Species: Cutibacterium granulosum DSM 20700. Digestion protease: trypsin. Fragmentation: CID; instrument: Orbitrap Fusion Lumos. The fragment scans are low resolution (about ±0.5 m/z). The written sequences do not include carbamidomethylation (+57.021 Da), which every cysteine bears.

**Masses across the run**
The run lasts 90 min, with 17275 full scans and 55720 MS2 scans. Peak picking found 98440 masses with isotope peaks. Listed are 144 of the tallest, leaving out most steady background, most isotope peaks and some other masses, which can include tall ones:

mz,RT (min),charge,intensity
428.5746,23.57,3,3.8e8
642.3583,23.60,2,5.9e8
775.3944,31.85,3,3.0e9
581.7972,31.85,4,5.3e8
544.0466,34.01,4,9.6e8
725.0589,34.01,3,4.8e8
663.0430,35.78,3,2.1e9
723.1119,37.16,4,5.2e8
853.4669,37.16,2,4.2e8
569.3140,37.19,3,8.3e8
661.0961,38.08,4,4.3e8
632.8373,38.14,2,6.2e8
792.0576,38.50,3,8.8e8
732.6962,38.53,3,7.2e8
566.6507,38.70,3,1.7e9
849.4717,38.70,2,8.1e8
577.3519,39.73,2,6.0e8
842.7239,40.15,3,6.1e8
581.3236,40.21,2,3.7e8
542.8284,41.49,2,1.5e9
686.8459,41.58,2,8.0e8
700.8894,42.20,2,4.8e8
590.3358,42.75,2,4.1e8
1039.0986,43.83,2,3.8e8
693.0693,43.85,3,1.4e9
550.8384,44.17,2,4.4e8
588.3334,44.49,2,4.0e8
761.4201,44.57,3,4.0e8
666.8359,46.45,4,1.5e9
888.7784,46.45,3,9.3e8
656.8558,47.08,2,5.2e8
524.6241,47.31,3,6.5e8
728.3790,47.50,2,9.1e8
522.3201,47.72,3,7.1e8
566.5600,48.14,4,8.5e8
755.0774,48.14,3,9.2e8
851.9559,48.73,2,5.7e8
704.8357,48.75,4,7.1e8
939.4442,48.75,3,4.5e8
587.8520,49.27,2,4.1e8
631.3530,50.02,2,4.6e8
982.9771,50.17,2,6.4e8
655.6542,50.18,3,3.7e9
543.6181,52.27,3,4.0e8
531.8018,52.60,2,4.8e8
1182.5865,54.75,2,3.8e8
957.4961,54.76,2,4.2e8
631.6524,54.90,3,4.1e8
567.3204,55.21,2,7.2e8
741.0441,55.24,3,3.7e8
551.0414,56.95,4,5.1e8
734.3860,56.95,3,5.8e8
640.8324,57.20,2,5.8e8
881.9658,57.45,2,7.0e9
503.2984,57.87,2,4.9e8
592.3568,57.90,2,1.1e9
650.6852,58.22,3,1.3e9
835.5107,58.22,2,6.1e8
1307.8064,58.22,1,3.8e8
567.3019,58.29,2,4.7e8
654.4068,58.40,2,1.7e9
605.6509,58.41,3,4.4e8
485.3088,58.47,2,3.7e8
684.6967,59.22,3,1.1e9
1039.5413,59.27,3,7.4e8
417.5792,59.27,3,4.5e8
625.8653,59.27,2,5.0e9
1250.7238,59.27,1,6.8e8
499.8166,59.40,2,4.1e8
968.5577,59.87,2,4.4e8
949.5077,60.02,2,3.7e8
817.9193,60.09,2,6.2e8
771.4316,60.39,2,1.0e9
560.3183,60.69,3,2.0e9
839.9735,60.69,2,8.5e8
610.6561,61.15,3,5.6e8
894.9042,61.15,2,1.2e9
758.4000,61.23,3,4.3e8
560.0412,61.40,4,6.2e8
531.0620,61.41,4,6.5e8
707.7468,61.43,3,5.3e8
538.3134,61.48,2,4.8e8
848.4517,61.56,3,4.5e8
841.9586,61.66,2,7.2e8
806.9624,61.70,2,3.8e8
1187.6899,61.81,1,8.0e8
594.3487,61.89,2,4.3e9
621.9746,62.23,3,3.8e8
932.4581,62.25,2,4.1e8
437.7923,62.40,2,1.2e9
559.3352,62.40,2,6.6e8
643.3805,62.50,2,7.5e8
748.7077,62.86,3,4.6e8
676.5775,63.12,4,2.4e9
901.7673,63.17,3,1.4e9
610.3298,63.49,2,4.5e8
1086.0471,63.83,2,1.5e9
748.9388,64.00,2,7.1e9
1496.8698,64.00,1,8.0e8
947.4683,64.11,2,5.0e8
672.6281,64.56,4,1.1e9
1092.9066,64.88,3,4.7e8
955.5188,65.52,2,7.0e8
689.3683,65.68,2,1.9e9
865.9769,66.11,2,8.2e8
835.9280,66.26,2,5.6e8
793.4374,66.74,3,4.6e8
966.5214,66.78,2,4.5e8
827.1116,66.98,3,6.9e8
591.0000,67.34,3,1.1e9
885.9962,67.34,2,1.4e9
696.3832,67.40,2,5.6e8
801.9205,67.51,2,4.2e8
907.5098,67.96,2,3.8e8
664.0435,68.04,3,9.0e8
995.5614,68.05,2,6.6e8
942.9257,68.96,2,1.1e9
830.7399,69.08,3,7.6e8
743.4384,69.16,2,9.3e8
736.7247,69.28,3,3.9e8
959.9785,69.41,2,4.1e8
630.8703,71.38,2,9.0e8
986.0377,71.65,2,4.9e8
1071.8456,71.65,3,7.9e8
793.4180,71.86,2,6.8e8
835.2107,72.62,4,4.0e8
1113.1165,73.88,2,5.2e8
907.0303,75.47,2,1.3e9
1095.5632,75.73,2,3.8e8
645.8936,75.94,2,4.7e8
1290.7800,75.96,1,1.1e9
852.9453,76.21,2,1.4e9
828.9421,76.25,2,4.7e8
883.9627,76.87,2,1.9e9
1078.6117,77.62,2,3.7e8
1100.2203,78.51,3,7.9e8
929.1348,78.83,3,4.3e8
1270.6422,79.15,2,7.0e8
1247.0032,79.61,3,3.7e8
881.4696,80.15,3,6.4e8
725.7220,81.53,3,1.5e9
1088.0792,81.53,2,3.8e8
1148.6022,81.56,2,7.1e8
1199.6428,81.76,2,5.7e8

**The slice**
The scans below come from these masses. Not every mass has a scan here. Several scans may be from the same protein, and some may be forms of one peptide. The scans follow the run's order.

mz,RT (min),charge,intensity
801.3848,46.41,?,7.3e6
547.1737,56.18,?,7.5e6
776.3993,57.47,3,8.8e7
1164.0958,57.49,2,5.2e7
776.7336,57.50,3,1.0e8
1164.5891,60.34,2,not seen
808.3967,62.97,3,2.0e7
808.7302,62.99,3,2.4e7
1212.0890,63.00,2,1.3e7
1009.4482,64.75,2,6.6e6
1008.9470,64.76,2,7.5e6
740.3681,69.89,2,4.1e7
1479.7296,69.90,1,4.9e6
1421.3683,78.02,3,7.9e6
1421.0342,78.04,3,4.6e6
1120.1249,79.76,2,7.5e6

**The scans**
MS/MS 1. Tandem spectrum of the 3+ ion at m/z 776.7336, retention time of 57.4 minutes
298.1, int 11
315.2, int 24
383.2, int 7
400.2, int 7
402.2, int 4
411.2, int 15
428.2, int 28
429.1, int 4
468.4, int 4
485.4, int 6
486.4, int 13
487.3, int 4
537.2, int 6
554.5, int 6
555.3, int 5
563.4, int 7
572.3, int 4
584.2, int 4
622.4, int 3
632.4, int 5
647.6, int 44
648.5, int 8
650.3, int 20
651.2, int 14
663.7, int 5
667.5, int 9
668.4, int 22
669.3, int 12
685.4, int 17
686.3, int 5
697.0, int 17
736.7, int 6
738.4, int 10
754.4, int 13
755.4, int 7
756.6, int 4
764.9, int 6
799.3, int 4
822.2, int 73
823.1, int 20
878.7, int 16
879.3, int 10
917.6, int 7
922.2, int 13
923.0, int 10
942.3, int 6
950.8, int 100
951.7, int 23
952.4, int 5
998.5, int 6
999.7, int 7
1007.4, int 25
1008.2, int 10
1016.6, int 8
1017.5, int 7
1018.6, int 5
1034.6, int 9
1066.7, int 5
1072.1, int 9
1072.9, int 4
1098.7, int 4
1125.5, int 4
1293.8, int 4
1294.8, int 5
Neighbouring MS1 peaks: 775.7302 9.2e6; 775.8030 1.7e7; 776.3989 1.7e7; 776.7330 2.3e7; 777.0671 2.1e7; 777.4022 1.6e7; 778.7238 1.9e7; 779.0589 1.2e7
Annotation:
y3 +NLR 402.2
y5 +MV 632.4
y9 1125.5
y9++ 563.4
y11 +PA 1293.8
y11++ 647.6
y12++ +V 697.0
y14++ +SY 822.2
y15++ +I 878.7
y16++ +S 922.2
y17++ +G 950.8
y18++ +I 1007.4
b3 +ANE 315.2
b4 +I 428.2
b5 +G 485.4
b6 +S 572.3
b7 +I 685.4
b10 +SYV 1034.6
b3-NH3 298.1
b4-NH3 411.2
b7-H2O 667.5
b7-NH3 668.4
b8-H2O 754.4
b10-H2O 1016.6
b4 iso1 429.1
b7-NH3 iso1 669.3
b7 iso1 686.3
Leading candidate: ANEIGSISYVPANHELMVNLR as its M+1 isotope [secure]
Source protein: 2-oxoglutarate ferredoxin oxidoreductase subunit alpha (L860_01055, A0A9X5R1Y1)

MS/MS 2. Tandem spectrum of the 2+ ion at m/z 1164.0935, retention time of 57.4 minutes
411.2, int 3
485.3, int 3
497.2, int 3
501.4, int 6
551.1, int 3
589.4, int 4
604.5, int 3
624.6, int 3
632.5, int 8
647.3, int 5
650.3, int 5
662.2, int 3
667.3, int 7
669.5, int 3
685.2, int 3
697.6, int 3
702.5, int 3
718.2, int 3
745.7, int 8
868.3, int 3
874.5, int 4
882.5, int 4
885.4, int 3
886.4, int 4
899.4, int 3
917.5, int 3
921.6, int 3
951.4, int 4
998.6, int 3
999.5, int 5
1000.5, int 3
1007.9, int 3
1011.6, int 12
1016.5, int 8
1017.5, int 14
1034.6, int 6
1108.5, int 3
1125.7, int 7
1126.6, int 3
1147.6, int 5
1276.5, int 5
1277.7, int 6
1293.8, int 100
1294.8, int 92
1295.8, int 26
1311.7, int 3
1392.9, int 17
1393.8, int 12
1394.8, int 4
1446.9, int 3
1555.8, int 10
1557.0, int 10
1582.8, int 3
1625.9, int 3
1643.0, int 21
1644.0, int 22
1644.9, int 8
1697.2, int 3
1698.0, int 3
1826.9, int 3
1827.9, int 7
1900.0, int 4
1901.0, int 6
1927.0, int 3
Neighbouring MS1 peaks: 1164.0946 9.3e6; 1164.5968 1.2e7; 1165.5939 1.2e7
Annotation:
y4 501.4
y5 +M 632.5
y6 +L 745.7
y7 +E 874.5
y8 +H 1011.6
y9 +N 1125.7
y11 +PA 1293.8
y12 +V 1392.9
y13 +Y 1555.8
y14 +S 1643.0
y17 +GSI 1900.0
b5 485.3
b10 1034.6
b15 1582.8
b17 +LM 1826.9
y14-NH3 1625.9
b4-NH3 411.2
b9-H2O 917.5
b10-H2O 1016.5
b10-NH3 1017.5
y9 iso1 1126.6
y11 iso1 1294.8
y12 iso1 1393.8
y13 iso1 1557.0
y14 iso1 1644.0
y17 iso1 1901.0
Leading candidate: ANEIGSISYVPANHELMVNLR [secure]
Source protein: 2-oxoglutarate ferredoxin oxidoreductase subunit alpha (L860_01055, A0A9X5R1Y1)

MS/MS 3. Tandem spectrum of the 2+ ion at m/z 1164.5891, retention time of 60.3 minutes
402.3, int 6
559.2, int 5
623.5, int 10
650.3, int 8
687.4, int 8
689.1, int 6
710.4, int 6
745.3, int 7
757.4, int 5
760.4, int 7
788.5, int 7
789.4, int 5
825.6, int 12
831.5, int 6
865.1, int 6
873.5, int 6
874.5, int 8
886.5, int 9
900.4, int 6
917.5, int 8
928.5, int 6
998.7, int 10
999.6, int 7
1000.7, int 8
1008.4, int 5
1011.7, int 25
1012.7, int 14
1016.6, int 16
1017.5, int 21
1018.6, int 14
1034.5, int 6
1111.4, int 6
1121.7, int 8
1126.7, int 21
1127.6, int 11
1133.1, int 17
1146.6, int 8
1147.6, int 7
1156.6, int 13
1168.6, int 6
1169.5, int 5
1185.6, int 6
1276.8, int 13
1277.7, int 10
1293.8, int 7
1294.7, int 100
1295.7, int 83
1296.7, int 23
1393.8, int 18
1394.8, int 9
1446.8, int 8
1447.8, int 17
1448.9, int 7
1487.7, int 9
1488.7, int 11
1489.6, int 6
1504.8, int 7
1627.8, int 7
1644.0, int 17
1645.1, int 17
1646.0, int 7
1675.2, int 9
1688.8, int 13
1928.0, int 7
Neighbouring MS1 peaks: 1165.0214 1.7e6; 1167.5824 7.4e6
Relative to scan 2, this peptide measures about 0.99 Da heavier. Shared peaks include scan 2's b10, y7 and y8.
Annotation:
y3 +NLR 402.3
y7 874.5
y8 +H 1011.7
y9 +N(deam) 1126.7
y11 +PA 1294.7
y12 +V 1393.8
y14 +SY 1644.0
b10 1034.5
y11-H2O 1276.8
y18-H2O++ 998.7
b9-H2O 917.5
b10-H2O 1016.6
b12-NH3 1185.6
y8 iso1 1012.7
y9 iso1 1127.6
y11 iso1 1295.7
y12 iso1 1394.8
y14 iso1 1645.1
Leading candidate: ANEIGSISYVPAN(deam)HELMVNLR [probable]
Source protein: 2-oxoglutarate ferredoxin oxidoreductase subunit alpha (L860_01055, A0A9X5R1Y1)

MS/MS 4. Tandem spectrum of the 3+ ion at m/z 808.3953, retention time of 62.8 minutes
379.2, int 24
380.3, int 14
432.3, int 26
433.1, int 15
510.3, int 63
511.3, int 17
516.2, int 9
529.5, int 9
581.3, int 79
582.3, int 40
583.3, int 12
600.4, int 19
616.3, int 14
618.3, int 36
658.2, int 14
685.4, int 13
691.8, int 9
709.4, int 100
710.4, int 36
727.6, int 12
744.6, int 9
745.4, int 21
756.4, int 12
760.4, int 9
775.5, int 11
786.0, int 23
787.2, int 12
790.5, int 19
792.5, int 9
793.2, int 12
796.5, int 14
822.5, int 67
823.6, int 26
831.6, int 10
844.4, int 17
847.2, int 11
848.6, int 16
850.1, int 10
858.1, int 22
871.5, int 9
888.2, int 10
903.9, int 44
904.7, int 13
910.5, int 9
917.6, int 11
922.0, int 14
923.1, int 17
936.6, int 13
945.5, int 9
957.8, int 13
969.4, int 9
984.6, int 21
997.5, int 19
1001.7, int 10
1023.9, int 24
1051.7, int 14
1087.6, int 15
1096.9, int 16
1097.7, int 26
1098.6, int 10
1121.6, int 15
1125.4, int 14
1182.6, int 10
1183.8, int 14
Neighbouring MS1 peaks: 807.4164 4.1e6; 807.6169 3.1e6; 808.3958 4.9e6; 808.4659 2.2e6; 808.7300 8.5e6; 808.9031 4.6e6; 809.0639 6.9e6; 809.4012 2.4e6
Annotation:
y3 +FGR 379.2
y4 +M 510.3
y5 +A 581.3
y6 +Q 709.4
y7 +L 822.5
y10 +ADL 1121.6
y16++ 903.9
y18++ +GM 997.5
b7 618.3
b17++ 858.1
b18++ +Q 922.0
b19++ +A 957.8
y8-H2O 917.6
b16-H2O++ 792.5
y4 iso1 511.3
y5 iso1 582.3
y6 iso1 710.4
y7 iso1 823.6
Leading candidate: SGPSTGMPTKTEQADLLQAMFGR [secure]
Source protein: 2-oxoglutarate ferredoxin oxidoreductase subunit alpha (L860_01055, A0A9X5R1Y1)

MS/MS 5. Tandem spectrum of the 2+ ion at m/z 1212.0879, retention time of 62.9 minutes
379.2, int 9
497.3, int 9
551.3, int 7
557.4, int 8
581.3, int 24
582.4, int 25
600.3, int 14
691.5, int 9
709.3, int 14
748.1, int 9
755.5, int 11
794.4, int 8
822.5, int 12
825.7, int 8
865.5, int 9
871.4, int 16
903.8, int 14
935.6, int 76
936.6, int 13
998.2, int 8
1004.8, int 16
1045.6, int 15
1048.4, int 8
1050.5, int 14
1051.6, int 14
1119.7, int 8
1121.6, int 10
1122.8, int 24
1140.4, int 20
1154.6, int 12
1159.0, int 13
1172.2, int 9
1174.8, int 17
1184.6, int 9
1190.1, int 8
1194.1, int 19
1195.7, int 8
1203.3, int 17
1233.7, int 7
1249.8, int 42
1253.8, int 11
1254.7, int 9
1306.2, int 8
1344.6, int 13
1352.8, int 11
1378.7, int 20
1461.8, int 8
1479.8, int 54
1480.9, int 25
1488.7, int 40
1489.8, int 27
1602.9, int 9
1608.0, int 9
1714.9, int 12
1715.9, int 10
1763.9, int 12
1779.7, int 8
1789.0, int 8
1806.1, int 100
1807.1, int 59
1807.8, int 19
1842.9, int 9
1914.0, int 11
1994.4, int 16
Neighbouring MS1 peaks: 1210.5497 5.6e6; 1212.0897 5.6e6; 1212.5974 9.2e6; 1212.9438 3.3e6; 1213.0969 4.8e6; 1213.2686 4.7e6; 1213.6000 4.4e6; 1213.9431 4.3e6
The same neutral mass as scan 4, at another charge and at about the same time. Shared peaks include that scan's y3, y5, y6, y7, y10 and y16++.
Annotation:
y3 +FGR 379.2
y5 +AM 581.3
y6 +Q 709.3
y7 +L 822.5
y8 +L 935.6
y9 +D 1050.5
y10 +A 1121.6
y11 +Q 1249.8
y12 +E 1378.7
y13 +T 1479.8
y14 +K 1608.0
y16 +PT 1806.1
y16++ 903.8
y19++ +TGM 1048.4
y21++ +PS 1140.4
b11 1045.6
b12 +E 1174.8
b15 +QAD 1488.7
b17 +LL 1714.9
b18 +Q 1842.9
b19 +A 1914.0
y6-H2O 691.5
y13-H2O 1461.8
y16-NH3 1789.0
b7-H2O 600.3
precursor-H2O++ 1203.3
y8 iso1 936.6
y13 iso1 1480.9
b15 iso1 1489.8
b17 iso1 1715.9
y16 iso1 1807.1
Leading candidate: SGPSTGMPTKTEQADLLQAMFGR [secure]
Source protein: 2-oxoglutarate ferredoxin oxidoreductase subunit alpha (L860_01055, A0A9X5R1Y1)

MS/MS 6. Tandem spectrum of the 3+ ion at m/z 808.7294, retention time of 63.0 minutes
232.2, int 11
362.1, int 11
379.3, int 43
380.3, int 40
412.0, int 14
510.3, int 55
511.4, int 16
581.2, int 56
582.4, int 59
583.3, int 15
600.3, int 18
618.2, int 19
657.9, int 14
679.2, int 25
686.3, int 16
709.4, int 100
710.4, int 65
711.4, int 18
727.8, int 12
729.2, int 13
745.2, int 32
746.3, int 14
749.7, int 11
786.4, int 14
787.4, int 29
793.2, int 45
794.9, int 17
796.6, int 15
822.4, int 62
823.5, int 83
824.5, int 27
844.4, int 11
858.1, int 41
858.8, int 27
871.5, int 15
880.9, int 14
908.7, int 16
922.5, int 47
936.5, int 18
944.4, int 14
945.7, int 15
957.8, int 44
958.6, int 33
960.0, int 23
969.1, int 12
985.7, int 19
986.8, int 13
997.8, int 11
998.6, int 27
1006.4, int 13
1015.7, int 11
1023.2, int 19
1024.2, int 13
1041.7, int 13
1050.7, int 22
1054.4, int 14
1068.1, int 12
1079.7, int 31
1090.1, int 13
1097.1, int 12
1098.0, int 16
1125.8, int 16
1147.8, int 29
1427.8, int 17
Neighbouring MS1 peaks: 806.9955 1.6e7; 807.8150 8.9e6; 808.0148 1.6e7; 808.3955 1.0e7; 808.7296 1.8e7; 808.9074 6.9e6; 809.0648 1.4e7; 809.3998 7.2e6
Annotation:
y2 +GR 232.2
y3 +F 379.3
y4 +M 510.3
y5 +A 581.2
y6 +Q 709.4
y7 +L 822.4
y9 +DL 1050.7
y17++ 969.1
y18++ +G 997.8
b7 618.2
b10 +PTK 944.4
b15++ 745.2
b17++ +LL 858.1
b19++ +QA 957.8
b20++ +M 1023.2
y17-H2O++ 960.0
b7-H2O 600.3
y4 iso1 511.4
Leading candidate: SGPSTGMPTKTEQADLLQAMFGR as its M+1 isotope [uncertain] or SGPSTGMPTKTEQ(deam)ADLLQAMFGR [outside chance] or SGPSTGMPTKTEQADLLQ(deam)AMFGR [outside chance]
The extra dalton could be deamidation or an isotope peak.
Source protein: 2-oxoglutarate ferredoxin oxidoreductase subunit alpha (L860_01055, A0A9X5R1Y1)

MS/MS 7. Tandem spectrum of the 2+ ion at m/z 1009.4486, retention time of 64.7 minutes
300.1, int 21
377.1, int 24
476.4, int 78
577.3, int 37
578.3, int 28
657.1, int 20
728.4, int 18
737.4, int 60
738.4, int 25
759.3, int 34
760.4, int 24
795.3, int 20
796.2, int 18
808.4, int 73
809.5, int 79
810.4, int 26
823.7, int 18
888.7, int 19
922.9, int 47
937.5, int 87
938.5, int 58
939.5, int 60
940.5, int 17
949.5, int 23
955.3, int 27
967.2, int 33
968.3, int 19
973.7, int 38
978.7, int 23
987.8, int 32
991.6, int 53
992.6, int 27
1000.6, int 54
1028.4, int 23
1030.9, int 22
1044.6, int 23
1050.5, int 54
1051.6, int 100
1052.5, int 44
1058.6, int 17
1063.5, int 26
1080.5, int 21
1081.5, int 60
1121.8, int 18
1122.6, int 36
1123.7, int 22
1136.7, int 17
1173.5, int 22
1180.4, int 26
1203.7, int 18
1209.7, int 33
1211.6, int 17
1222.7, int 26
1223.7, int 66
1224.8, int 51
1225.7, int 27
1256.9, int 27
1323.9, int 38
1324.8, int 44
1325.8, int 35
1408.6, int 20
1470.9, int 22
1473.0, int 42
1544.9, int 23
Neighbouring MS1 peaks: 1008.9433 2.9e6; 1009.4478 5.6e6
Annotation:
y3 +AMR 377.1
y5 +SI 577.3
y6 +C 737.4
y7 +A 808.4
y8 +E 937.5
y9 +L 1050.5
y11 +TA 1222.7
y13 +FT 1470.9
b7 795.3
b10 +TAL 1080.5
b11 +E 1209.7
b9-H2O 949.5
y6 iso1 738.4
y8 iso1 938.5
Leading candidate: SPSDCFTTALEACSIAMR as its M+1 isotope [secure]
Source protein: 2-oxoglutarate ferredoxin oxidoreductase subunit alpha (L860_01055, A0A9X5R1Y1)

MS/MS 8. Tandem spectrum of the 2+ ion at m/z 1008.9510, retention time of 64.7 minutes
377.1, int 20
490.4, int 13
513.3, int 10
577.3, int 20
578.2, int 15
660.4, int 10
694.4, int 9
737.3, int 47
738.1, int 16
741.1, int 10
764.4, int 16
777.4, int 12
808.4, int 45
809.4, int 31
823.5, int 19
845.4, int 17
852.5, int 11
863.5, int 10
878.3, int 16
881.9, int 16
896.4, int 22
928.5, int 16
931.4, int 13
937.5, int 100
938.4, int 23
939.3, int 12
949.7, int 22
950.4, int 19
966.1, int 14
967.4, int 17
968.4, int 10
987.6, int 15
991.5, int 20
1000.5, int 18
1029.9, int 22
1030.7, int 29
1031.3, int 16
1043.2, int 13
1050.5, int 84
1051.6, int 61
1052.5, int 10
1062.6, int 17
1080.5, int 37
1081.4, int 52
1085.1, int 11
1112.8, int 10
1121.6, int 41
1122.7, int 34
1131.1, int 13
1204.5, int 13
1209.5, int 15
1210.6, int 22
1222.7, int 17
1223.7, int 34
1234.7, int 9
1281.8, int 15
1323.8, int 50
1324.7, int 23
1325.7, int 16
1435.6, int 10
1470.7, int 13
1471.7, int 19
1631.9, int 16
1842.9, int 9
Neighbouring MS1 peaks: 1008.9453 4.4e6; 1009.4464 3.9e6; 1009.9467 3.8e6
Annotation:
y3 +AMR 377.1
y4 +I 490.4
y5 +S 577.3
y6 +C 737.3
y7 +A 808.4
y8 +E 937.5
y9 +L 1050.5
y10 +A 1121.6
y11 +T 1222.7
y12 +T 1323.8
y13 +F 1470.7
b6 694.4
b8 +TT 896.4
b9 +A 967.4
b10 +L 1080.5
b11 +E 1209.5
b17 1842.9
b7-H2O 777.4
b8-H2O 878.3
b10-H2O 1062.6
y8 iso1 938.4
b9 iso1 968.4
y9 iso1 1051.6
y10 iso1 1122.7
y12 iso1 1324.7
Leading candidate: SPSDCFTTALEACSIAMR [secure]
Source protein: 2-oxoglutarate ferredoxin oxidoreductase subunit alpha (L860_01055, A0A9X5R1Y1)

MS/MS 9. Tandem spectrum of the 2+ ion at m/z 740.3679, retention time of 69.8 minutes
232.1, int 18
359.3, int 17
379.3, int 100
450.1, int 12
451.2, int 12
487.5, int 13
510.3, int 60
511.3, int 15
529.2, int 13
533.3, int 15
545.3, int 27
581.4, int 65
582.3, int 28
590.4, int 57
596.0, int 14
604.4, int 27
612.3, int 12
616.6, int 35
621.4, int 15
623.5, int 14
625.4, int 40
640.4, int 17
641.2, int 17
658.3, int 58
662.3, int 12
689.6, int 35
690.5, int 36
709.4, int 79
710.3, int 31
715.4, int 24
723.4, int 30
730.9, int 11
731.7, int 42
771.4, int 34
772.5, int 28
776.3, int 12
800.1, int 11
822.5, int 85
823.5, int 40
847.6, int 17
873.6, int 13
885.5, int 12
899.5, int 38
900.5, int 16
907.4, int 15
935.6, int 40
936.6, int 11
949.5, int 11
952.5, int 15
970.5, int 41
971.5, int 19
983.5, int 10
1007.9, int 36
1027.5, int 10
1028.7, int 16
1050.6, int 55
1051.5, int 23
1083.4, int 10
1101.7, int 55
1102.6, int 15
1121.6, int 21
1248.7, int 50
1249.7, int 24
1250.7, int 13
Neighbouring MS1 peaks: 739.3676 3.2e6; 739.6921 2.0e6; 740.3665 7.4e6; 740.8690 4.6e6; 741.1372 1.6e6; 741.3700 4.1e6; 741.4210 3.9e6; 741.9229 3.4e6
Relative to scan 5, the neutral mass is about 943.44 Da lighter. Shared peaks include that scan's y3, y5, y6, y7, y8, y9 and y10. Moved by the same mass: that scan's b15 to 545.3 (b5 here), b17 to 771.4 (b7 here), b18 to 899.5 (b8 here), b19 to 970.5 (b9 here).
Annotation:
y2 +GR 232.1
y3 +F 379.3
y4 +M 510.3
y5 +A 581.4
y6 +Q 709.4
y7 +L 822.5
y8 +L 935.6
y9 +D 1050.6
y10 +A 1121.6
y11++ +Q 625.4
b3 +TEQ 359.3
b5 +AD 545.3
b6 +L 658.3
b7 +L 771.4
b8 +Q 899.5
b9 +A 970.5
b10 +M 1101.7
b11 +F 1248.7
b6-H2O 640.4
b9-H2O 952.5
precursor-H2O++ 731.7
y4 iso1 511.3
y5 iso1 582.3
y6 iso1 710.3
y7 iso1 823.5
b8 iso1 900.5
y8 iso1 936.6
b9 iso1 971.5
y9 iso1 1051.5
b10 iso1 1102.6
Leading candidate: TEQADLLQAMFGR [secure]
Source protein: 2-oxoglutarate ferredoxin oxidoreductase subunit alpha (L860_01055, A0A9X5R1Y1)

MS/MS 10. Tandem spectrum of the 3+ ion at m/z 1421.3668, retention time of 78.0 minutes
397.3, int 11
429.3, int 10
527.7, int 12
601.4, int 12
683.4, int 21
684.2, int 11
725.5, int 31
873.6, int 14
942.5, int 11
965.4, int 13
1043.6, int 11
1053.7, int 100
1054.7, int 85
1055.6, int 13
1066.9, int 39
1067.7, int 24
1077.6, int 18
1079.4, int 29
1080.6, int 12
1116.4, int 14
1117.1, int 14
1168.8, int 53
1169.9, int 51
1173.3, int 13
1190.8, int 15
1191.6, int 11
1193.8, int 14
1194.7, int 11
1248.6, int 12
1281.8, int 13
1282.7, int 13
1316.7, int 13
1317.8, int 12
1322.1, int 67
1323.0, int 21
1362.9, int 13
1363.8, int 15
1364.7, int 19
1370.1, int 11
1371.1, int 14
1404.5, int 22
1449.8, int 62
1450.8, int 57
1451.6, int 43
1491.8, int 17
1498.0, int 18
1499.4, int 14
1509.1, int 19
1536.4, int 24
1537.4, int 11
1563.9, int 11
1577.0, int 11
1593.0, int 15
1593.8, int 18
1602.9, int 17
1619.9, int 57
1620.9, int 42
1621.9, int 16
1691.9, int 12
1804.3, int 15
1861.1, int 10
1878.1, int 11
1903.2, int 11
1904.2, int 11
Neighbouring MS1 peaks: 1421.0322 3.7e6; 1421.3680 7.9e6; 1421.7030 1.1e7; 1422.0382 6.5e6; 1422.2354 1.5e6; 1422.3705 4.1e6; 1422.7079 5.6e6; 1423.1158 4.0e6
Annotation:
y4 429.3
y6 +TA 601.4
y10 1053.7
y10++ 527.7
y11 +D 1168.8
y12 +I 1281.8
y14 +PA 1449.8
y14++ 725.5
y16 +EI 1691.9
y20++ 1066.9
y21++ +V 1116.4
y24++ +PWQ(deam) 1322.1
y31+++ 1117.1
y34++ +SDG 1804.3
y35++ +L 1861.1
b10 1077.6
b11 +L 1190.8
b13 +GN(deam) 1362.9
b16 +GAE 1619.9
y28-H2O++ 1499.4
b16-NH3 1602.9
b11 iso1 1191.6
b16 iso1 1620.9
Leading candidate: TPVIMLSDGYLGN(deam)GAEPWQ(deam)VPDLDEIPAIDPHFATAPNAK [probable]
Source protein: 2-oxoglutarate ferredoxin oxidoreductase subunit alpha (L860_01055, A0A9X5R1Y1)

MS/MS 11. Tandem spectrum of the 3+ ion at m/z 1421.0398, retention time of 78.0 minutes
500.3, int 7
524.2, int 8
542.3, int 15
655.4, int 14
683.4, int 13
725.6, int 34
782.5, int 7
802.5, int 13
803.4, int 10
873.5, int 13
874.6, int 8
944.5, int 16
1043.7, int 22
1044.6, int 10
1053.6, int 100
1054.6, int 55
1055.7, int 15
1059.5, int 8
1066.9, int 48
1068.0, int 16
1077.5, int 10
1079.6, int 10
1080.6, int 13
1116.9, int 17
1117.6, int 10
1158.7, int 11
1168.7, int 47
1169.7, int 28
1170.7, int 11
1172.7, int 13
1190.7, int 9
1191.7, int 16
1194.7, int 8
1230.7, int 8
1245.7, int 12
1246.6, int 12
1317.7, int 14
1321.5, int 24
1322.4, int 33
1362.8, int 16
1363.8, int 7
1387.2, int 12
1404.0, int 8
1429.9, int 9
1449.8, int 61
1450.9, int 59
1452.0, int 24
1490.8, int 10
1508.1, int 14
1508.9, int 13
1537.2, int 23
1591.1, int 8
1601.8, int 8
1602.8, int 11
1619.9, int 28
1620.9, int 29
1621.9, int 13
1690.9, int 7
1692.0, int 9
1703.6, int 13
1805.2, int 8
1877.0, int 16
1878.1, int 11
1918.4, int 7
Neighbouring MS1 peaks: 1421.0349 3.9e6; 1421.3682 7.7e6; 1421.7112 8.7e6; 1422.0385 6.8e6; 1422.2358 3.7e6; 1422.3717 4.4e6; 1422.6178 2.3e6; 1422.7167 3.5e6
Compared with scan 10, the neutral mass is about 0.98 Da lighter. The peaks in common include scan 10's b16, y10, y11, y14, y14++, y16, y20++ and y31+++.
Annotation:
y5 500.3
y10 1053.6
y11 +D 1168.7
y14 +PAI 1449.8
y14++ 725.6
y16 +EI 1692.0
y20++ 1066.9
y28++ 1508.1
y31+++ +YLG 1116.9
b5 542.3
b10 1077.5
b11 +L 1190.7
b13 +GN(deam) 1362.8
b15 +GA 1490.8
b16 +E 1619.9
y8-NH3 802.5
b10-H2O 1059.5
b11-H2O 1172.7
b12-NH3 1230.7
b16-H2O 1601.8
b16-NH3 1602.8
b6 or y7-NH3 655.4
y10 iso1 1054.6
y11 iso1 1169.7
b13 iso1 1363.8
y14 iso1 1450.9
b16 iso1 1620.9
Leading candidate: TPVIMLSDGYLGN(deam)GAEPWQVPDLDEIPAIDPHFATAPNAK [favoured]
Source protein: 2-oxoglutarate ferredoxin oxidoreductase subunit alpha (L860_01055, A0A9X5R1Y1), if the peptide is right

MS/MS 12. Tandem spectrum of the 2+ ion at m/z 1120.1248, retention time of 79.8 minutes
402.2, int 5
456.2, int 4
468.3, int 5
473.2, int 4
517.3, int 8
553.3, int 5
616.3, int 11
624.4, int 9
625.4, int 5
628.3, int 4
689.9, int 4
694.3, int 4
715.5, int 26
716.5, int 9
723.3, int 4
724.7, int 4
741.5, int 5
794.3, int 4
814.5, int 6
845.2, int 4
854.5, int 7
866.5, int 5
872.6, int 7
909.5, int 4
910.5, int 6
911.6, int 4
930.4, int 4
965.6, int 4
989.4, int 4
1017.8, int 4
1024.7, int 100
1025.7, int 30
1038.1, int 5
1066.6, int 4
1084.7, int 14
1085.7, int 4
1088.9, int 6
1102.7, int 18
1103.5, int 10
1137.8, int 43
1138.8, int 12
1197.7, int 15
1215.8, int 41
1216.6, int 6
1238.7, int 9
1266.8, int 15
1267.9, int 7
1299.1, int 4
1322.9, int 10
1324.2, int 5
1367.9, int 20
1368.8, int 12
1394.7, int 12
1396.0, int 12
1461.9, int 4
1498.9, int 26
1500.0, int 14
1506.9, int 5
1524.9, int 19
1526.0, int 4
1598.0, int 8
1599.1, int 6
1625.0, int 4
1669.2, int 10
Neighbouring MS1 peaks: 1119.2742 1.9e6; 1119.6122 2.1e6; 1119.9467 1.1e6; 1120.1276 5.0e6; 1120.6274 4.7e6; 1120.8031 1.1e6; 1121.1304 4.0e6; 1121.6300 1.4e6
Annotation:
y3 +VQR 402.2
y4 +D 517.3
y5 +V 616.3
y6 +V 715.5
y7 +V 814.5
y9 +PL 1024.7
y10 +L 1137.8
y11 +E 1266.8
y12 +T 1367.9
y13 +M 1498.9
y14 +V 1598.0
y15 +A 1669.2
b8 741.5
b9 +M 872.6
b11 +TE 1102.7
b12 +L 1215.8
b15 +PLV 1524.9
y8-NH3 910.5
b6-H2O 553.3
b7-H2O 624.4
b9-H2O 854.5
b11-H2O 1084.7
b12-H2O 1197.7
b15-H2O 1506.9
y6 iso1 716.5
y8-NH3 iso1 911.6
y9 iso1 1025.7
b11-H2O iso1 1085.7
b11 iso1 1103.5
y10 iso1 1138.8
b12 iso1 1216.6
y11 iso1 1267.9
y12 iso1 1368.8
y13 iso1 1500.0
b15 iso1 1526.0
y14 iso1 1599.1
Leading candidate: SEAIGLAVMTELPLVVVDVQR [secure]
Source protein: 2-oxoglutarate ferredoxin oxidoreductase subunit alpha (L860_01055, A0A9X5R1Y1)

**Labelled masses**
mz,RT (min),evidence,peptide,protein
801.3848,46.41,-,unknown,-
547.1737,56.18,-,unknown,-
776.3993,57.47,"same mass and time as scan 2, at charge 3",ANEIGSISYVPANHELMVNLR,2-oxoglutarate ferredoxin oxidoreductase subunit alpha (A0A9X5R1Y1)
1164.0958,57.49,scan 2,ANEIGSISYVPANHELMVNLR,2-oxoglutarate ferredoxin oxidoreductase subunit alpha (A0A9X5R1Y1)
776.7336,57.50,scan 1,ANEIGSISYVPANHELMVNLR as its M+1 isotope,2-oxoglutarate ferredoxin oxidoreductase subunit alpha (A0A9X5R1Y1)
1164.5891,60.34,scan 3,ANEIGSISYVPAN(deam)HELMVNLR,2-oxoglutarate ferredoxin oxidoreductase subunit alpha (A0A9X5R1Y1)
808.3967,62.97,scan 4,SGPSTGMPTKTEQADLLQAMFGR,2-oxoglutarate ferredoxin oxidoreductase subunit alpha (A0A9X5R1Y1)
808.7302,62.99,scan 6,SGPSTGMPTKTEQADLLQAMFGR as its M+1 isotope (uncertain),2-oxoglutarate ferredoxin oxidoreductase subunit alpha (A0A9X5R1Y1)
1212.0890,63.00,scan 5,SGPSTGMPTKTEQADLLQAMFGR,2-oxoglutarate ferredoxin oxidoreductase subunit alpha (A0A9X5R1Y1)
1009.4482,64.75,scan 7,SPSDCFTTALEACSIAMR as its M+1 isotope,2-oxoglutarate ferredoxin oxidoreductase subunit alpha (A0A9X5R1Y1)
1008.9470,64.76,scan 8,SPSDCFTTALEACSIAMR,2-oxoglutarate ferredoxin oxidoreductase subunit alpha (A0A9X5R1Y1)
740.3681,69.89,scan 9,TEQADLLQAMFGR,2-oxoglutarate ferredoxin oxidoreductase subunit alpha (A0A9X5R1Y1)
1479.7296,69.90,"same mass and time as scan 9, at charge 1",TEQADLLQAMFGR,2-oxoglutarate ferredoxin oxidoreductase subunit alpha (A0A9X5R1Y1)
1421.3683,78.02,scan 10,TPVIMLSDGYLGN(deam)GAEPWQ(deam)VPDLDEIPAIDPHFATAPNAK,2-oxoglutarate ferredoxin oxidoreductase subunit alpha (A0A9X5R1Y1)
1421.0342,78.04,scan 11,TPVIMLSDGYLGN(deam)GAEPWQVPDLDEIPAIDPHFATAPNAK (uncertain),"2-oxoglutarate ferredoxin oxidoreductase subunit alpha (A0A9X5R1Y1), if the peptide is right"
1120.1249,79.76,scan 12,SEAIGLAVMTELPLVVVDVQR,2-oxoglutarate ferredoxin oxidoreductase subunit alpha (A0A9X5R1Y1)

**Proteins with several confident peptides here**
- Scans 1, 2, 3, 4, 5, 6, 7, 8, 9, 10 and 12: 6 peptides of 2-oxoglutarate ferredoxin oxidoreductase subunit alpha (L860_01055, A0A9X5R1Y1). These scans cover residues 325-368, 381-398, 401-440 and 480-500 of its 632 residues. Scan 11 may belong here too.